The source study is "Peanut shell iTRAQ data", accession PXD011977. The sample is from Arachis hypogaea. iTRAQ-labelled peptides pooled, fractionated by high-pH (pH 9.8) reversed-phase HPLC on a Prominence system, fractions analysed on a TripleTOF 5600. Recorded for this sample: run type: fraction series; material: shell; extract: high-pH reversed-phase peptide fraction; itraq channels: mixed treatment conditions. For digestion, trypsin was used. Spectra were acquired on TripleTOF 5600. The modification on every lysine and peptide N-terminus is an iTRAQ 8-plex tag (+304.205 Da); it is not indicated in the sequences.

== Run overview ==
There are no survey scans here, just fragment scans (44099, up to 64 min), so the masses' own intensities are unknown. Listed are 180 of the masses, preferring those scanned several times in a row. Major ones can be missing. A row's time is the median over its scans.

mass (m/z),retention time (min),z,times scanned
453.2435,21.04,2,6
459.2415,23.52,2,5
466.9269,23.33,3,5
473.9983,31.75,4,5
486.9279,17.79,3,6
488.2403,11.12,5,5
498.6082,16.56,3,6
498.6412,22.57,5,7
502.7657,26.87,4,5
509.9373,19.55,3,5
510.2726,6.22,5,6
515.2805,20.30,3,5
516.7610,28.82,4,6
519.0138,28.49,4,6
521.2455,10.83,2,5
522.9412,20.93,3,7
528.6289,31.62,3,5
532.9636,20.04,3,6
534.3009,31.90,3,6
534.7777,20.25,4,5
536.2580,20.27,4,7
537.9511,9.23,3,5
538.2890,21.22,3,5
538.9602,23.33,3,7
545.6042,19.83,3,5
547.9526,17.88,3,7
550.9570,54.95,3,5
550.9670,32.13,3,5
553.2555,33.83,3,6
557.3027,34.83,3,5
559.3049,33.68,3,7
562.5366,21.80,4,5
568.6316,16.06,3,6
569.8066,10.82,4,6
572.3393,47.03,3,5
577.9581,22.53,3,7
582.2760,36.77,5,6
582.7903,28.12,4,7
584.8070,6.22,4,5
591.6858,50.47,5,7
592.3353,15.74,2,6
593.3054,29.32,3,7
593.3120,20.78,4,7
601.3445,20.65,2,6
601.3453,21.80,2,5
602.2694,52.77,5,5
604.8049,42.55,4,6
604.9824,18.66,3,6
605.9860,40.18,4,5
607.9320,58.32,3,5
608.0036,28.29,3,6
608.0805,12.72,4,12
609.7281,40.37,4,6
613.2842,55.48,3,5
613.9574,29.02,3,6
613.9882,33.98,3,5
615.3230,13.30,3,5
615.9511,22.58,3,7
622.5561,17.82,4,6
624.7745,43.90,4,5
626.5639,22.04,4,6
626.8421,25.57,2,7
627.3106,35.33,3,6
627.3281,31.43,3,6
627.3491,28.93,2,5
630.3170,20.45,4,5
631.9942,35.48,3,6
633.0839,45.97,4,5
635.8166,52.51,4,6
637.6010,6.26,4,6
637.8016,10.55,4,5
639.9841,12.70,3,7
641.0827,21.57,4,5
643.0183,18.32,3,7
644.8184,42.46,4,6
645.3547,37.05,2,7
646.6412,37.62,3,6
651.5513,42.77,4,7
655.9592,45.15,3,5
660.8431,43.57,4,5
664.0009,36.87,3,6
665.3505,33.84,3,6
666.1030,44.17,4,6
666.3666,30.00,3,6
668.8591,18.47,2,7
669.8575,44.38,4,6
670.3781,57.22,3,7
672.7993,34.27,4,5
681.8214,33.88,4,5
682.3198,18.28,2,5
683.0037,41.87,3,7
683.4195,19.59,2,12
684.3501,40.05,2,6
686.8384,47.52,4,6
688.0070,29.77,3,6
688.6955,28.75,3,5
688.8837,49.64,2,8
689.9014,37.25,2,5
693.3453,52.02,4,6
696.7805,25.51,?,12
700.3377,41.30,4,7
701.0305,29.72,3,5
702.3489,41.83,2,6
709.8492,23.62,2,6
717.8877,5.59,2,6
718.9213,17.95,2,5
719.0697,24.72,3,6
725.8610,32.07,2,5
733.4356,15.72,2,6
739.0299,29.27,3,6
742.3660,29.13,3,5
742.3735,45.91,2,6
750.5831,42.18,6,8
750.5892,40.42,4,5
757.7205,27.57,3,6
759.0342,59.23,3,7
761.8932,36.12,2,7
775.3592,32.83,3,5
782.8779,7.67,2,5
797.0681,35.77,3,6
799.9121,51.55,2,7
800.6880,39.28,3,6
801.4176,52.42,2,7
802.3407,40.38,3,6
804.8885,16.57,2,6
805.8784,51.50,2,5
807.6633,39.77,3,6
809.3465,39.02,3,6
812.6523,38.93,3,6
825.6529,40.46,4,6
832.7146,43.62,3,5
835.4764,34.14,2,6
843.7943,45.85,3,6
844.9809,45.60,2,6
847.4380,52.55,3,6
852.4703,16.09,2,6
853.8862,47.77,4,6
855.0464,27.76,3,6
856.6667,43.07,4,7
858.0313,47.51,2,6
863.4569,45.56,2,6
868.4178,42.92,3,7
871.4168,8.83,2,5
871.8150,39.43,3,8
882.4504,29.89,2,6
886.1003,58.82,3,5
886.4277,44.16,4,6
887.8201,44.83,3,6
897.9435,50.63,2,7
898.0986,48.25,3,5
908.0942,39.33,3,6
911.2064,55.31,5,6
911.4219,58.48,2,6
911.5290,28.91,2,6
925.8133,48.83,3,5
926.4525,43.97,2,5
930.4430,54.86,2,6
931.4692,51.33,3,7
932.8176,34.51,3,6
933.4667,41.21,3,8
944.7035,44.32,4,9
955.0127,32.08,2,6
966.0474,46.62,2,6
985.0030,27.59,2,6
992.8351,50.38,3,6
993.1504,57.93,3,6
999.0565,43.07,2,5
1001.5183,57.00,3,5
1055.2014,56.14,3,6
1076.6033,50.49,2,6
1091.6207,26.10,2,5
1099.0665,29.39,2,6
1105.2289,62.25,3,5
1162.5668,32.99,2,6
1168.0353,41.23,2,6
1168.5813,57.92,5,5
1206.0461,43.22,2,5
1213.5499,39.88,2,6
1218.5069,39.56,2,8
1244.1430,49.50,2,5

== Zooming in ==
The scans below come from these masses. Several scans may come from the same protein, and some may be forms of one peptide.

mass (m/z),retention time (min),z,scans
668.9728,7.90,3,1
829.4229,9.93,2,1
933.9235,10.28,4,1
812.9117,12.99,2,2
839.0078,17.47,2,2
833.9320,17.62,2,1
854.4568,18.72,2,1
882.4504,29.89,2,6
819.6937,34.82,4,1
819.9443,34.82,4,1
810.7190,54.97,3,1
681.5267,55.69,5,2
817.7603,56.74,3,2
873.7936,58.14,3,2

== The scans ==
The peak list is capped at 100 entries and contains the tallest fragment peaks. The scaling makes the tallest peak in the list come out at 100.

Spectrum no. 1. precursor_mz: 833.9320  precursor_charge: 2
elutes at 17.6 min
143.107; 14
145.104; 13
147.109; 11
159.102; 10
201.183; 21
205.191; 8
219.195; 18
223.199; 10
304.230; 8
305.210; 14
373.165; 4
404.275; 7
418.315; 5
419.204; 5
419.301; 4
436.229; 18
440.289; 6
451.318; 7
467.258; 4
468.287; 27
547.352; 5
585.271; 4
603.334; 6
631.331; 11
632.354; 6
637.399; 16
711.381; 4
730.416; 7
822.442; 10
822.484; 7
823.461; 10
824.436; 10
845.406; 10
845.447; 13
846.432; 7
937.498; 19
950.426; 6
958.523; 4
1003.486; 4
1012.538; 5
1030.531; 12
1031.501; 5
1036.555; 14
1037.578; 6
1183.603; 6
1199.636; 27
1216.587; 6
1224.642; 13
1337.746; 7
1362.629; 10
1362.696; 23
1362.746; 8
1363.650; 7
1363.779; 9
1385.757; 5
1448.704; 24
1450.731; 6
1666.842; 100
Candidates:
- YYVDGQWK, probability 99%
From: NADP-dependent glyceraldehyde-3-phosphate dehydrogenase (Ahy_A06g030536, A0A445CWK8)
Marked peaks: 440.289 a1+ | 451.318 y1+ | 603.334 a2+ | 631.331 b2+ | 637.399 y2+ | 730.416 b3+ | 822.484 y4+ | 845.447 b4+ | 937.498 y5+ | 1030.531 b6+ | 1036.555 y6+ | 1199.636 y7+ | 1216.587 b7+

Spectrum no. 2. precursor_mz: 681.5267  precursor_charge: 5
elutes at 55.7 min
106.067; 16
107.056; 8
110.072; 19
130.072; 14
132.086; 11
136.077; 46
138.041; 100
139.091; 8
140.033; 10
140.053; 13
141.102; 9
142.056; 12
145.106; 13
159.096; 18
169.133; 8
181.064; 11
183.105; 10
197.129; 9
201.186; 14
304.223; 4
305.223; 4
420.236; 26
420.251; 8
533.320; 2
Candidates: not identified

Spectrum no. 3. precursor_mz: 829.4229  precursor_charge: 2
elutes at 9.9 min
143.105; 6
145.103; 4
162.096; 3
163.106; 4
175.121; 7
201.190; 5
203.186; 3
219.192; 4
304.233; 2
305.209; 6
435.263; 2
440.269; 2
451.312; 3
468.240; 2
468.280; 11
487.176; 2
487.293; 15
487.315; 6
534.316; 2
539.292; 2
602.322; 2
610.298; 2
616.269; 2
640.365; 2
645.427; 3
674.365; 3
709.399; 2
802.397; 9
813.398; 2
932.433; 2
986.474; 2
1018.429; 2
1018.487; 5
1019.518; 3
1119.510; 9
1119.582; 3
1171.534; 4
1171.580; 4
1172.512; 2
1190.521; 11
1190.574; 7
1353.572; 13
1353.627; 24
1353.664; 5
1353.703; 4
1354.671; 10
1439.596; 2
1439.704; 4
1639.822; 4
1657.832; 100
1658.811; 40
Candidates:
- YATSEEADQAIR, probability 99%
From: Flowering time control protein FCA (Ahy_A01g001100, A0A445EM28)
Marked peaks: 175.121 y1+ | 468.280 b1+ | 487.293 y4+ | 602.322 y5+ | 640.365 b3+ | 802.397 y7+ | 1018.487 y9+ | 1119.510 y10+ | 1171.534 b8+ | 1190.574 y11+ | 1353.627 b10-NH3+ | 1657.832 prec+

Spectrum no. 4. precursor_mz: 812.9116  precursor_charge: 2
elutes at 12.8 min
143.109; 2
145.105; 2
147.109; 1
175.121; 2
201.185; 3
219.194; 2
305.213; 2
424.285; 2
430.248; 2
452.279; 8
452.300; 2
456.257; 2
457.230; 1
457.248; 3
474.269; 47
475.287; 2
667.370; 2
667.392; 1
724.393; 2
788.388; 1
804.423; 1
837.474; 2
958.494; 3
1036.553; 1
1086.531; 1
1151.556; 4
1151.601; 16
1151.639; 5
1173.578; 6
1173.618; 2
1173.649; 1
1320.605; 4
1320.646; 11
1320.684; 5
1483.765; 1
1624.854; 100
Candidates:
- FSQGLAQDPTTR, probability 99%
From: Photosystem I P700 chlorophyll a apoprotein A1 (Ahy_A08g038876, A0A445BUM3)
Marked peaks: 175.121 y1+ | 305.213 whole tag | 424.285 a1+ | 452.279 b1+ | 456.257 y4-H2O+ | 457.248 y4-NH3+ | 474.269 y4+ | 667.370 b3+ | 724.393 b4+ | 788.388 y7+ | 804.423 prec-NH3++ | 837.474 b5+ | 958.494 y9+ | 1036.553 b7+ | 1151.601 b8+ | 1173.578 y11+ | 1624.854 prec+

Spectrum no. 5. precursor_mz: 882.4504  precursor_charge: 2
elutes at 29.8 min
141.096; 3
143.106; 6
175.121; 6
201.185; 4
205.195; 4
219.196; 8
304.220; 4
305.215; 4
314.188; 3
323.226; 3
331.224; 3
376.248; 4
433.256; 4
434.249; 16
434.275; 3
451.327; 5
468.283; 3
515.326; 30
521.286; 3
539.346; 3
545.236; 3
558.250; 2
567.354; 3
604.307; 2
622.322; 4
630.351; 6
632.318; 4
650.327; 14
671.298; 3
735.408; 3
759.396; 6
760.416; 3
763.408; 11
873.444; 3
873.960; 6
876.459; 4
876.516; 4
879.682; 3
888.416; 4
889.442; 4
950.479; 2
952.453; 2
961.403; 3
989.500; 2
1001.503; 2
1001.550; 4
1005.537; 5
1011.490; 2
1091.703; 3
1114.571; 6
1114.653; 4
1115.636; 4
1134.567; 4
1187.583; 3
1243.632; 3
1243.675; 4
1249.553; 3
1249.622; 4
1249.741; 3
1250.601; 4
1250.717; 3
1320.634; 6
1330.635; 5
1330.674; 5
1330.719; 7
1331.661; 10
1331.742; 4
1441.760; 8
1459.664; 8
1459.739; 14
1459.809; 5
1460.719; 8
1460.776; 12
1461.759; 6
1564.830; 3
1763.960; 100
Candidates:
- ESELIEEDALGVR, probability 99%
From: isopentenyl-diphosphate Delta-isomerase (Ahy_B04g073671, A0A444ZR15)
Marked peaks: 175.121 y1+ | 314.188 y3-NH3+ | 434.249 b1+ | 515.326 y5+ | 521.286 b2+ | 622.322 y11++ | 630.351 y6+ | 632.318 b3-H2O+ | 650.327 b3+ | 735.408 a4+ | 759.396 y7+ | 763.408 b4+ | 873.444 prec-H2O++ | 873.960 prec-NH3++ | 1001.503 y9+ | 1005.537 b6+ | 1134.567 b7+ | 1243.632 y11+ | 1249.622 b8+ | 1320.634 b9+ | 1330.674 y12+

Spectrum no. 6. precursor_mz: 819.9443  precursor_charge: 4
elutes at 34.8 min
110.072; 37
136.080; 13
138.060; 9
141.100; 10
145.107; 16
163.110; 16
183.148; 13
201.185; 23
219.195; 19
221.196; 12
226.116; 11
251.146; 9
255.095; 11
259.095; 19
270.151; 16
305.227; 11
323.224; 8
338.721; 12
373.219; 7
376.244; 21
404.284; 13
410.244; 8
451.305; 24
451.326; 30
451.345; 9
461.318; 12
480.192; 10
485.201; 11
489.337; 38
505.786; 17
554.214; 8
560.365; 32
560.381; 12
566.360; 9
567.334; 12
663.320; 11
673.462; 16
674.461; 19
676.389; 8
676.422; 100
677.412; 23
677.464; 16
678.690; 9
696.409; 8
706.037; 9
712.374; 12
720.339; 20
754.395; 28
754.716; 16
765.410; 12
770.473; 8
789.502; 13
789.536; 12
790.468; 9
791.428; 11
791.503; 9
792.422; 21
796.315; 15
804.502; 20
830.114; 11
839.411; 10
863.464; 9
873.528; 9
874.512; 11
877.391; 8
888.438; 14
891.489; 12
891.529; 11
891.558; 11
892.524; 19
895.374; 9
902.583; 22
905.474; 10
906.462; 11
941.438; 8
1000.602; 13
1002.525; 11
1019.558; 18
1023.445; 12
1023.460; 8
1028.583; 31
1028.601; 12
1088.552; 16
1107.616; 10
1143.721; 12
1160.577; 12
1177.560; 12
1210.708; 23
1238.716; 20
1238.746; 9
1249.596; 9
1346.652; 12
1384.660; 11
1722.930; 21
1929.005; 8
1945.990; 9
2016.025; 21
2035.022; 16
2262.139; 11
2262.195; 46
Candidates:
- AIAIMSHPIPNTGDSHSVQIILPQK as its M+1 isotope, probability 95%
From: Guanosine nucleotide diphosphate dissociation inhibitor (Ahy_A03g010704, A0A445DN92)
Marked peaks: 110.072 H immonium | 338.721 y3++ | 376.244 b1+ | 451.326 y1+ | 485.201 int PNTGD | 489.337 b2+ | 505.786 b7-H2O++ | 560.365 b3+ | 673.462 b4+ | 674.461 b4+ isotope | 676.422 y3+ | 678.690 b17+++ | 754.395 b19+++ | 789.502 y4+ | 804.502 b5+ | 873.528 b6-H2O+ | 891.529 b6+ | 892.524 b6+ isotope | 902.583 y5+ | 905.474 b15++ | 1019.558 y16++ | 1028.583 b7+ | 1107.616 b8-H2O+ | 1143.721 y7+ | 1238.716 b9+ | 1722.930 b14+ | 1929.005 b16-H2O+ | 2016.025 b17-H2O+

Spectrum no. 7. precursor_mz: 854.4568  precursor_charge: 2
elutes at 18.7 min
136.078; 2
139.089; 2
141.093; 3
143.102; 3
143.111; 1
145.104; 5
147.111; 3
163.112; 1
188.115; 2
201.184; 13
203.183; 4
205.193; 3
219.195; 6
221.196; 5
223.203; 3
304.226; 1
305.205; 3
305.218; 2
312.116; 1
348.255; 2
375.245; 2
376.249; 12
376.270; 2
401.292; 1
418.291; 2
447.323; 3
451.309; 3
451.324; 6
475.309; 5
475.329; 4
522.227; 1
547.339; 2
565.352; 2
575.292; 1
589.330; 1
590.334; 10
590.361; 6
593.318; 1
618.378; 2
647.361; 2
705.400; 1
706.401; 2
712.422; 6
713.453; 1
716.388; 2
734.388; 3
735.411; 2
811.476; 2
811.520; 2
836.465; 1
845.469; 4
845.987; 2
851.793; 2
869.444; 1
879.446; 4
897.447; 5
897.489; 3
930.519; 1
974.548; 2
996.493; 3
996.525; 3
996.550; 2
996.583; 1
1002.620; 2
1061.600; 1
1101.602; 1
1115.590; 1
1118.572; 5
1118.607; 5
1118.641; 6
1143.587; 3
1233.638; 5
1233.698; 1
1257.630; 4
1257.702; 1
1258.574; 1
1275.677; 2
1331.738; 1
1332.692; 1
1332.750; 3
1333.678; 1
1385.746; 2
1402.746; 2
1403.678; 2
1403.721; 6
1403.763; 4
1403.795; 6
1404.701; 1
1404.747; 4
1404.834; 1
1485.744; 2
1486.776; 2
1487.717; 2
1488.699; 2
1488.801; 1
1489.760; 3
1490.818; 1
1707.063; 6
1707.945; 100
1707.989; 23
Candidates:
- AVDGSYVFNK, probability 99%
From: Guanosine nucleotide diphosphate dissociation inhibitor (Ahy_A03g010704, A0A445DN92)
Marked peaks: 136.078 Y immonium | 348.255 a1+ | 376.249 b1+ | 447.323 a2+ | 451.324 y1+ | 475.309 b2+ | 565.352 y2+ | 590.334 b3+ | 647.361 b4+ | 706.401 a5+ | 712.422 y3+ | 716.388 b5-H2O+ | 734.388 b5+ | 811.476 y4+ | 845.469 prec-H2O++ | 879.446 b6-H2O+ | 897.447 b6+ | 974.548 y5+ | 996.525 b7+ | 1061.600 y6+ | 1101.602 y7-NH3+ | 1115.590 a8+ | 1118.607 y7+ | 1143.587 b8+ | 1233.638 y8+ | 1257.630 b9+ | 1332.692 y9+ | 1707.945 prec+

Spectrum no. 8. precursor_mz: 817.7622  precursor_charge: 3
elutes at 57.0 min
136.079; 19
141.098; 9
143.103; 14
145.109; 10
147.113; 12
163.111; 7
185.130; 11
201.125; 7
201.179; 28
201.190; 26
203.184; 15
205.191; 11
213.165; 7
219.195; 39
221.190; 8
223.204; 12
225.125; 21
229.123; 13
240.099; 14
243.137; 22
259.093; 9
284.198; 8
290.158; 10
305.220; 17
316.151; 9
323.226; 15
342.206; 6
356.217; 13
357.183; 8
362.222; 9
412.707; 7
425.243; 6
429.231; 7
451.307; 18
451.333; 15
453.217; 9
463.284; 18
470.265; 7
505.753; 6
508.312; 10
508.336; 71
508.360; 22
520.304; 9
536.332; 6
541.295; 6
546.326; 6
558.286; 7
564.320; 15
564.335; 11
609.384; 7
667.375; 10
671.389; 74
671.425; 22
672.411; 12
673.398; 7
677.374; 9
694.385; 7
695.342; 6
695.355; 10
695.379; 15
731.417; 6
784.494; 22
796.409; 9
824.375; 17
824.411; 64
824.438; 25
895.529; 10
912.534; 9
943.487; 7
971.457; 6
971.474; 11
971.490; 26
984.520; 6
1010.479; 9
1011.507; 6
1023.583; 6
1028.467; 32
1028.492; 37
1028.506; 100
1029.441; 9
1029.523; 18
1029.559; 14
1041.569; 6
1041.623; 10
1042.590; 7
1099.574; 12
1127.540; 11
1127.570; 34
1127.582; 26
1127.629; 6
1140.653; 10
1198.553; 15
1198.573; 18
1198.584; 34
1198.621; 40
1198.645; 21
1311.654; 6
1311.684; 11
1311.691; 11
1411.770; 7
Candidates:
- GTTMEFGVALVEQLYGK, probability 99%
From: DJ-1/PfpI domain-containing protein (Ahy_A07g037274, A0A445CI93)
Marked peaks: 284.198 int VAL | 463.284 b2+ | 508.336 y2+ | 536.332 a3+ | 546.326 b3-H2O+ | 564.335 b3+ | 667.375 a4+ | 695.379 b4+ | 784.494 y4+ | 824.411 b5+ | 895.529 y5-NH3+ | 912.534 y5+ | 943.487 a6+ | 971.474 b6+ | 1010.479 b7-H2O+ | 1023.583 y6-H2O+ | 1028.506 b7+ | 1041.569 y6+ | 1099.574 a8+ | 1127.570 b8+ | 1140.653 y7+ | 1198.621 b9+ | 1311.691 b10+

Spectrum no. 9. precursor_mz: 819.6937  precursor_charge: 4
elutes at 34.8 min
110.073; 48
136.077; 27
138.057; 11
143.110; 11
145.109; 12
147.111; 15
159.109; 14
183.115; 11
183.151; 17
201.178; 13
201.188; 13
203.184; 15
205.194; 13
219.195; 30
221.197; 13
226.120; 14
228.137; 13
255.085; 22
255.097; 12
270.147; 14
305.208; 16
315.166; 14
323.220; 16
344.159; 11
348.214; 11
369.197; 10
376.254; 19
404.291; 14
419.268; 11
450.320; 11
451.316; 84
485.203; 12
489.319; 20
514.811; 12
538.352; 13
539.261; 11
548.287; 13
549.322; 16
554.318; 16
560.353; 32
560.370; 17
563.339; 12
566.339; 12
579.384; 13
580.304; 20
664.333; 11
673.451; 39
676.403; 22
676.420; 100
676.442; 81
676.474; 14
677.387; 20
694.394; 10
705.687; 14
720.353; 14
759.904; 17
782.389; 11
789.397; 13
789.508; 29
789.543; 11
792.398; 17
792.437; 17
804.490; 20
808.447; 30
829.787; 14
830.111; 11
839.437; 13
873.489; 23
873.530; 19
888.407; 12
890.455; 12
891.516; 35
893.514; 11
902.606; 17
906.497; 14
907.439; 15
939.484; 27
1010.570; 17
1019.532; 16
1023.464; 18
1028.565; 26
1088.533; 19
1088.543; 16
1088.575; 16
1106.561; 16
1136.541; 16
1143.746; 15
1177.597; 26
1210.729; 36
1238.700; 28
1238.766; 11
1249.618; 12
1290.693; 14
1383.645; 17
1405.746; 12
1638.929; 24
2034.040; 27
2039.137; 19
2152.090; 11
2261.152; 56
Candidates:
- AIAIMSHPIPNTGDSHSVQIILPQK, probability 99%
From: Guanosine nucleotide diphosphate dissociation inhibitor (Ahy_A03g010704, A0A445DN92)
Marked peaks: 110.073 H immonium | 315.166 int SVQ | 376.254 b1+ | 451.316 y1+ | 554.318 b8-H2O++ | 560.370 b3+ | 579.384 y2+ | 580.304 int PIPNTG | 673.451 b4+ | 676.420 y3+ | 789.508 y4+ | 804.490 b5+ | 829.787 b21+++ | 873.530 b6-H2O+ | 891.516 b6+ | 902.606 y5+ | 1010.570 b7-H2O+ | 1143.746 y7+ | 1210.729 a9+ | 1238.700 b9+ | 2034.040 b17+ | 2261.152 b19+
Probably co-isolated: NEDGVSLSALNLMNQDK/3 at m/z 819.41, with 566.339 y2+ | 808.447 y4+ | 939.484 y5+ | 1019.532 b7+ | 1106.561 b8+ | 1177.597 b9+

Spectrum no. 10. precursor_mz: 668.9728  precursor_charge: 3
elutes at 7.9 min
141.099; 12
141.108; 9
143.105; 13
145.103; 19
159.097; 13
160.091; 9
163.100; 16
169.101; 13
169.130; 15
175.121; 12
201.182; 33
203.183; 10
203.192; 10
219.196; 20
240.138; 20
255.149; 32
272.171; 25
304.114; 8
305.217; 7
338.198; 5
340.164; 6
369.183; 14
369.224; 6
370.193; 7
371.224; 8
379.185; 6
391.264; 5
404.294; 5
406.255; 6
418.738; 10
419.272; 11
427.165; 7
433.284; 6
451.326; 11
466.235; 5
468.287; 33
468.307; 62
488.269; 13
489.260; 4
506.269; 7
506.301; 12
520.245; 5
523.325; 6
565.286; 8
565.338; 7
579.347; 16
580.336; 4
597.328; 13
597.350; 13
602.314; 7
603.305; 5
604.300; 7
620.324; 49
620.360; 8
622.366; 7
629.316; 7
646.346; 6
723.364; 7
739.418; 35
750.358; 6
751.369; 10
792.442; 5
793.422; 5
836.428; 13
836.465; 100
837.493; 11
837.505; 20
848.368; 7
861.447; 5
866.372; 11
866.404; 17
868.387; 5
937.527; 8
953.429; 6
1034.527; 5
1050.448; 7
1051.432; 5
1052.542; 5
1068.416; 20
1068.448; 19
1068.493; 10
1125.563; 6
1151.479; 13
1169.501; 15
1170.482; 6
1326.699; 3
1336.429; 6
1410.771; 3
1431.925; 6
Candidates:
- NSNMDSDTPAAEPVPR, probability 99%
From: Pinin/SDK/MemA protein domain-containing protein (Ahy_B03g062162, A0A444ZTA1)
Marked peaks: 175.121 y1+ | 255.149 y2-NH3+ | 272.171 y2+ | 304.114 int SDT | 391.264 a1+ | 418.738 y8++ | 468.287 y4+ | 488.269 b2-H2O+ | 489.260 b2-NH3+ | 597.328 y5+ | 602.314 b3-H2O+ | 603.305 b3-NH3+ | 620.324 b3+ | 739.418 y7+ | 750.358 y14++ | 751.369 b4+ | 836.465 y8+ | 866.404 b5+ | 937.527 y9+ | 953.429 b6+ | 1034.527 y10-H2O+ | 1050.448 b7-H2O+ | 1051.432 b7-NH3+ | 1052.542 y10+ | 1068.448 b7+ | 1151.479 b8-H2O+ | 1169.501 b8+

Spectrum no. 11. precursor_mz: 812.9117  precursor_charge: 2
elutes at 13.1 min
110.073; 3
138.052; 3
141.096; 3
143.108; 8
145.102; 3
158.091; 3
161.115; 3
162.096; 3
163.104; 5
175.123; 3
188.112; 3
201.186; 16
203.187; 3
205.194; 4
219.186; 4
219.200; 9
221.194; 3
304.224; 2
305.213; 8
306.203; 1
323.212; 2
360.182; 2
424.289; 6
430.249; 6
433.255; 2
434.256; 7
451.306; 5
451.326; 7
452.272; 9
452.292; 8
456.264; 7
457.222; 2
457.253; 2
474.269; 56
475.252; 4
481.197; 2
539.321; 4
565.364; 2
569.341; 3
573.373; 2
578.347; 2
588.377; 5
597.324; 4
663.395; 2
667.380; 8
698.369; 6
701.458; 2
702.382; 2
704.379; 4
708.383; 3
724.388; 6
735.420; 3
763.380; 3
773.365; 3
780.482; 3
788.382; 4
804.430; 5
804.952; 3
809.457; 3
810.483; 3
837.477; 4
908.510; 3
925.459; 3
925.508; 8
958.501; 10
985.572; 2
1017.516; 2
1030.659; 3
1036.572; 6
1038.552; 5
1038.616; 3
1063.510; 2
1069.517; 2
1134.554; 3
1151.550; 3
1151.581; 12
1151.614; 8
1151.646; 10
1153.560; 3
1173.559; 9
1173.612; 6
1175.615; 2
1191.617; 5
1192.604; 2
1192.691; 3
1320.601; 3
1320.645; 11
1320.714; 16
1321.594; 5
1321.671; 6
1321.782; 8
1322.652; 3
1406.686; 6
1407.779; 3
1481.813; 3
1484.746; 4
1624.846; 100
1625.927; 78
Same precursor as scan 4 and at about the same time. Shared peaks include that scan's b3+, b4+, b5+, b7+, b8+, y4+, y7+ and y9+.
Candidates:
- FSQGLAQDPTTR, probability 99%
From: Photosystem I P700 chlorophyll a apoprotein A1 (Ahy_A08g038876, A0A445BUM3)
Marked peaks: 158.091 y1-NH3+ | 305.213 whole tag | 360.182 y3-NH3+ | 424.289 a1+ | 452.272 b1+ | 456.264 y4-H2O+ | 474.269 y4+ | 539.321 b2+ | 667.380 b3+ | 724.388 b4+ | 788.382 y7+ | 804.430 prec-NH3++ | 837.477 b5+ | 908.510 b6+ | 958.501 y9+ | 1036.572 b7+ | 1069.517 y10-NH3+ | 1134.554 b8-NH3+ | 1151.614 b8+

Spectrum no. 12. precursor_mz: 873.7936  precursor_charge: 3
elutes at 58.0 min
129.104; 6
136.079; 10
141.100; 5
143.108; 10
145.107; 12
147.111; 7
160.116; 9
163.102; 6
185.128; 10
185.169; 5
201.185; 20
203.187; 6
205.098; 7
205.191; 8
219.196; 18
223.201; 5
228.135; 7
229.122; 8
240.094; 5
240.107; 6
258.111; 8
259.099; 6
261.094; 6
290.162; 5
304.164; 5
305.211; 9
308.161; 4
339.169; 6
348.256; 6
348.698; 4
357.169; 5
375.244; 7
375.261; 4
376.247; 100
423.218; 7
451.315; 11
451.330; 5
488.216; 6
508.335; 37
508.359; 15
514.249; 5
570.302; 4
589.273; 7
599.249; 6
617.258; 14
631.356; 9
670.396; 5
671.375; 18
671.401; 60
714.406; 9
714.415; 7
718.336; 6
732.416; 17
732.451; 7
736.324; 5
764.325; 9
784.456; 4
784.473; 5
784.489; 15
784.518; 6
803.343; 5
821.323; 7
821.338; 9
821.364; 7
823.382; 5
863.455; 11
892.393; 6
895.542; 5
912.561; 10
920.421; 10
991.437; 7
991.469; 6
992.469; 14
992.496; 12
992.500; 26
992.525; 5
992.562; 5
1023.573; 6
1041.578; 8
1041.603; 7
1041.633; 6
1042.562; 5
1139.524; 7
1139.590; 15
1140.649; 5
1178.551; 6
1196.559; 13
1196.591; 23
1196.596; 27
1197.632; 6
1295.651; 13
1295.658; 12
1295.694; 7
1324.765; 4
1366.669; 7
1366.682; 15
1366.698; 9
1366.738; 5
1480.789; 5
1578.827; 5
Against scan 8, this peptide measures about 168.09 Da heavier. Recurring here: scan 8's y2+, y4+, y6+ and y7+. Moved by the same mass: that scan's b3+ to 732.416 (b5+ here), b4+ to 863.455 (b6+ here), b5+ to 992.500 (b7+ here), b6+ to 1139.590 (b8+ here), b7+ to 1196.591 (b9+ here).
Candidates:
- APGTTMEFGVALVEQLYGK, probability 99%
From: DJ-1/PfpI domain-containing protein (Ahy_A07g037274, A0A445CI93)
Marked peaks: 136.079 Y immonium | 228.135 int GVA | 304.164 int FGV | 305.211 whole tag | 348.256 a1+ | 376.247 b1+ | 451.315 y1+ | 488.216 int PGTTM | 508.335 y2+ | 617.258 int PGTTME | 671.401 y3+ | 714.406 b5-H2O+ | 732.416 b5+ | 784.489 y4+ | 863.455 b6+ | 912.561 y5+ | 992.500 b7+ | 1023.573 y6-H2O+ | 1041.578 y6+ | 1139.590 b8+ | 1140.649 y7+ | 1196.591 b9+ | 1295.658 b10+ | 1324.765 y9+ | 1366.698 b11+ | 1578.827 b13+

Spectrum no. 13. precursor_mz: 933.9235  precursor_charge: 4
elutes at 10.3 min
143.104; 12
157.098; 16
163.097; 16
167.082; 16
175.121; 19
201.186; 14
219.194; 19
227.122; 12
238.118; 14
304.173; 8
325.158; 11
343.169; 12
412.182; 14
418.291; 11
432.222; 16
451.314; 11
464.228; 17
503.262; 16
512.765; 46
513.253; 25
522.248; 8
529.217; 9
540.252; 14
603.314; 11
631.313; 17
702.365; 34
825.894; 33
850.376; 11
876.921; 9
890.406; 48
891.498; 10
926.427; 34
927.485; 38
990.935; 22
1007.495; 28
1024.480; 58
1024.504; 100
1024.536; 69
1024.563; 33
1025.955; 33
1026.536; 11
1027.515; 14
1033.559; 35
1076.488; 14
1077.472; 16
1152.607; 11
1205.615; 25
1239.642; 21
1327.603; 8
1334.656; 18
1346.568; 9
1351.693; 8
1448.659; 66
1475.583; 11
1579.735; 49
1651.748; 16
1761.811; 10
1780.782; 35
Candidates:
- IQTRDDGDENMAEAEATPSASSQPPQAQAQER, probability 99%
From: STI1 domain-containing protein (Ahy_B01g053858, A0A445ASP6)
Marked peaks: 175.121 y1+ | 343.169 y6-NH3++ | 418.291 b1+ | 432.222 y3+ | 464.228 y8++ | 503.262 y4+ | 512.765 y9++ | 603.314 b8++ | 631.313 y5+ | 702.365 y6+ | 825.894 b12++ | 890.406 b13++ | 1007.495 y9-NH3+ | 1024.504 y9+ | 1025.955 b16++ | 1033.559 b6+ | 1076.488 b17++ | 1205.615 b8+ | 1334.656 b9+ | 1579.735 b11+ | 1761.811 b13-H2O+

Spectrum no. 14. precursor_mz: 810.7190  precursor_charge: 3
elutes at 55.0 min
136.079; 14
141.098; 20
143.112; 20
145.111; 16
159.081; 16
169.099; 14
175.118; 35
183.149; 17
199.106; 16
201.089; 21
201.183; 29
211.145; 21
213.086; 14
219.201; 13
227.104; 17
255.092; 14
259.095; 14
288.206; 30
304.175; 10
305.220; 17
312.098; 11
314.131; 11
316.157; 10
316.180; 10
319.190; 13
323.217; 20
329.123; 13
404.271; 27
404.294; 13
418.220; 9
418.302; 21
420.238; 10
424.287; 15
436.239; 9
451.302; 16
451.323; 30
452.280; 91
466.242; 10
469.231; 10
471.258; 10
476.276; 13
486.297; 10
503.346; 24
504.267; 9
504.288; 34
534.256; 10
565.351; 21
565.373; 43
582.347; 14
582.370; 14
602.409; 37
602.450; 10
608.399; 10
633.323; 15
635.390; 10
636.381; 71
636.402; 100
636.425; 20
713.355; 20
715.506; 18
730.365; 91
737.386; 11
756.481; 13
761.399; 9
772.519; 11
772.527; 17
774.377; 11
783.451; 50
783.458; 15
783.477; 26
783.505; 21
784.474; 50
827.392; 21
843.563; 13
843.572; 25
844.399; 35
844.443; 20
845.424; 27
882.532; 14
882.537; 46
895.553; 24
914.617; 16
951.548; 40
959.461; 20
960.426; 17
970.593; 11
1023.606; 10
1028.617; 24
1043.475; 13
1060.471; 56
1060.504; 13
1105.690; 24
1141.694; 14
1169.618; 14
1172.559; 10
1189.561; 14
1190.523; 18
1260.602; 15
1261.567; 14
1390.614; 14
Candidates:
- FIAFVSAEAETDN(+0.98)PESELR, probability 60%
From: Guanosine nucleotide diphosphate dissociation inhibitor (Ahy_A03g010704, A0A445DN92), if the peptide is right
Marked peaks: 175.118 y1+ | 288.206 y2+ | 424.287 a1+ | 452.280 b1+ | 565.373 b2+ | 608.399 a3+ | 633.323 y5+ | 636.402 b3+ | 713.355 y6-NH3+ | 730.365 y6+ | 783.477 b4+ | 827.392 y7-H2O+ | 882.537 b5+ | 951.548 b6-H2O+ | 960.426 y8+ | 1043.475 y9-H2O+ | 1190.523 y10+ | 1261.567 y11+ | 1390.614 y12+

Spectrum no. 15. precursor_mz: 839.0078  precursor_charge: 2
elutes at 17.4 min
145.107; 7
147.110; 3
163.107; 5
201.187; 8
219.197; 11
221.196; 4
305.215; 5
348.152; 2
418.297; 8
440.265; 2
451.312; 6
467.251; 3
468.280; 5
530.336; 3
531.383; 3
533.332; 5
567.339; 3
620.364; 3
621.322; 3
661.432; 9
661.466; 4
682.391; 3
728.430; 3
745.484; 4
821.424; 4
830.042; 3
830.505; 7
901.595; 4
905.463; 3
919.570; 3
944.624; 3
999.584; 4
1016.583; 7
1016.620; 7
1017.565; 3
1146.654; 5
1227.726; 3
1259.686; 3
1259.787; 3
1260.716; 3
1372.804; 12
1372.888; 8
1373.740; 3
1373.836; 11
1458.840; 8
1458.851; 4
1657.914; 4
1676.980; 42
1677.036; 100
Candidates:
- ILVDRDPIK, probability 65%
From: Photosystem I P700 chlorophyll a apoprotein A1 (Ahy_A08g038876, A0A445BUM3), if the peptide is right
Marked peaks: 305.215 whole tag | 418.297 b1+ | 451.312 y1+ | 531.383 b2+ | 661.466 y3+ | 745.484 b4+ | 830.042 prec-H2O++ | 830.505 prec-NH3++ | 901.595 b5+ | 999.584 b6-NH3+ | 1016.620 b6+ | 1259.787 y8+

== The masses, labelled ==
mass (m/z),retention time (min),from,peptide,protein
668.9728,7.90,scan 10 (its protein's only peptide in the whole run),NSNMDSDTPAAEPVPR,Pinin/SDK/MemA protein domain-containing protein (A0A444ZTA1) (rests on one peptide)
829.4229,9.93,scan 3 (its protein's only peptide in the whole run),YATSEEADQAIR,Flowering time control protein FCA (A0A445EM28) (rests on one peptide)
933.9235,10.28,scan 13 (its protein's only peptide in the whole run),IQTRDDGDENMAEAEATPSASSQPPQAQAQER,STI1 domain-containing protein (A0A445ASP6) (rests on one peptide)
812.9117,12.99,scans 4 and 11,FSQGLAQDPTTR,Photosystem I P700 chlorophyll a apoprotein A1 (A0A445BUM3)
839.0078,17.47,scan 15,ILVDRDPIK (uncertain),"Photosystem I P700 chlorophyll a apoprotein A1 (A0A445BUM3), if the peptide is right"
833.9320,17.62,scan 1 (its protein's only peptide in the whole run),YYVDGQWK,NADP-dependent glyceraldehyde-3-phosphate dehydrogenase (A0A445CWK8) (rests on one peptide)
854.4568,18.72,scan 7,AVDGSYVFNK,Guanosine nucleotide diphosphate dissociation inhibitor (A0A445DN92)
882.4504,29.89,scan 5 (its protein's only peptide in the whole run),ESELIEEDALGVR,isopentenyl-diphosphate Delta-isomerase (A0A444ZR15) (rests on one peptide)
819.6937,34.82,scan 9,AIAIMSHPIPNTGDSHSVQIILPQK,Guanosine nucleotide diphosphate dissociation inhibitor (A0A445DN92)
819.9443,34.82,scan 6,AIAIMSHPIPNTGDSHSVQIILPQK as its M+1 isotope,Guanosine nucleotide diphosphate dissociation inhibitor (A0A445DN92)
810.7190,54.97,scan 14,FIAFVSAEAETDN(+0.98)PESELR (uncertain),"Guanosine nucleotide diphosphate dissociation inhibitor (A0A445DN92), if the peptide is right"
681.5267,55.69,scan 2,unknown,-
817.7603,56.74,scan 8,GTTMEFGVALVEQLYGK,DJ-1/PfpI domain-containing protein (A0A445CI93)
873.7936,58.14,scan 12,APGTTMEFGVALVEQLYGK,DJ-1/PfpI domain-containing protein (A0A445CI93)

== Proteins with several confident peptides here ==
- Scans 6, 7 and 9: 2 peptides of Guanosine nucleotide diphosphate dissociation inhibitor (Ahy_A03g010704, A0A445DN92). These scans cover residues 116-125 and 314-338 of its 463 residues. Scan 14 may belong here too.
- Scans 8 and 12: 2 peptides of DJ-1/PfpI domain-containing protein (Ahy_A07g037274, A0A445CI93). These scans cover residues 195-213 of its 431 residues.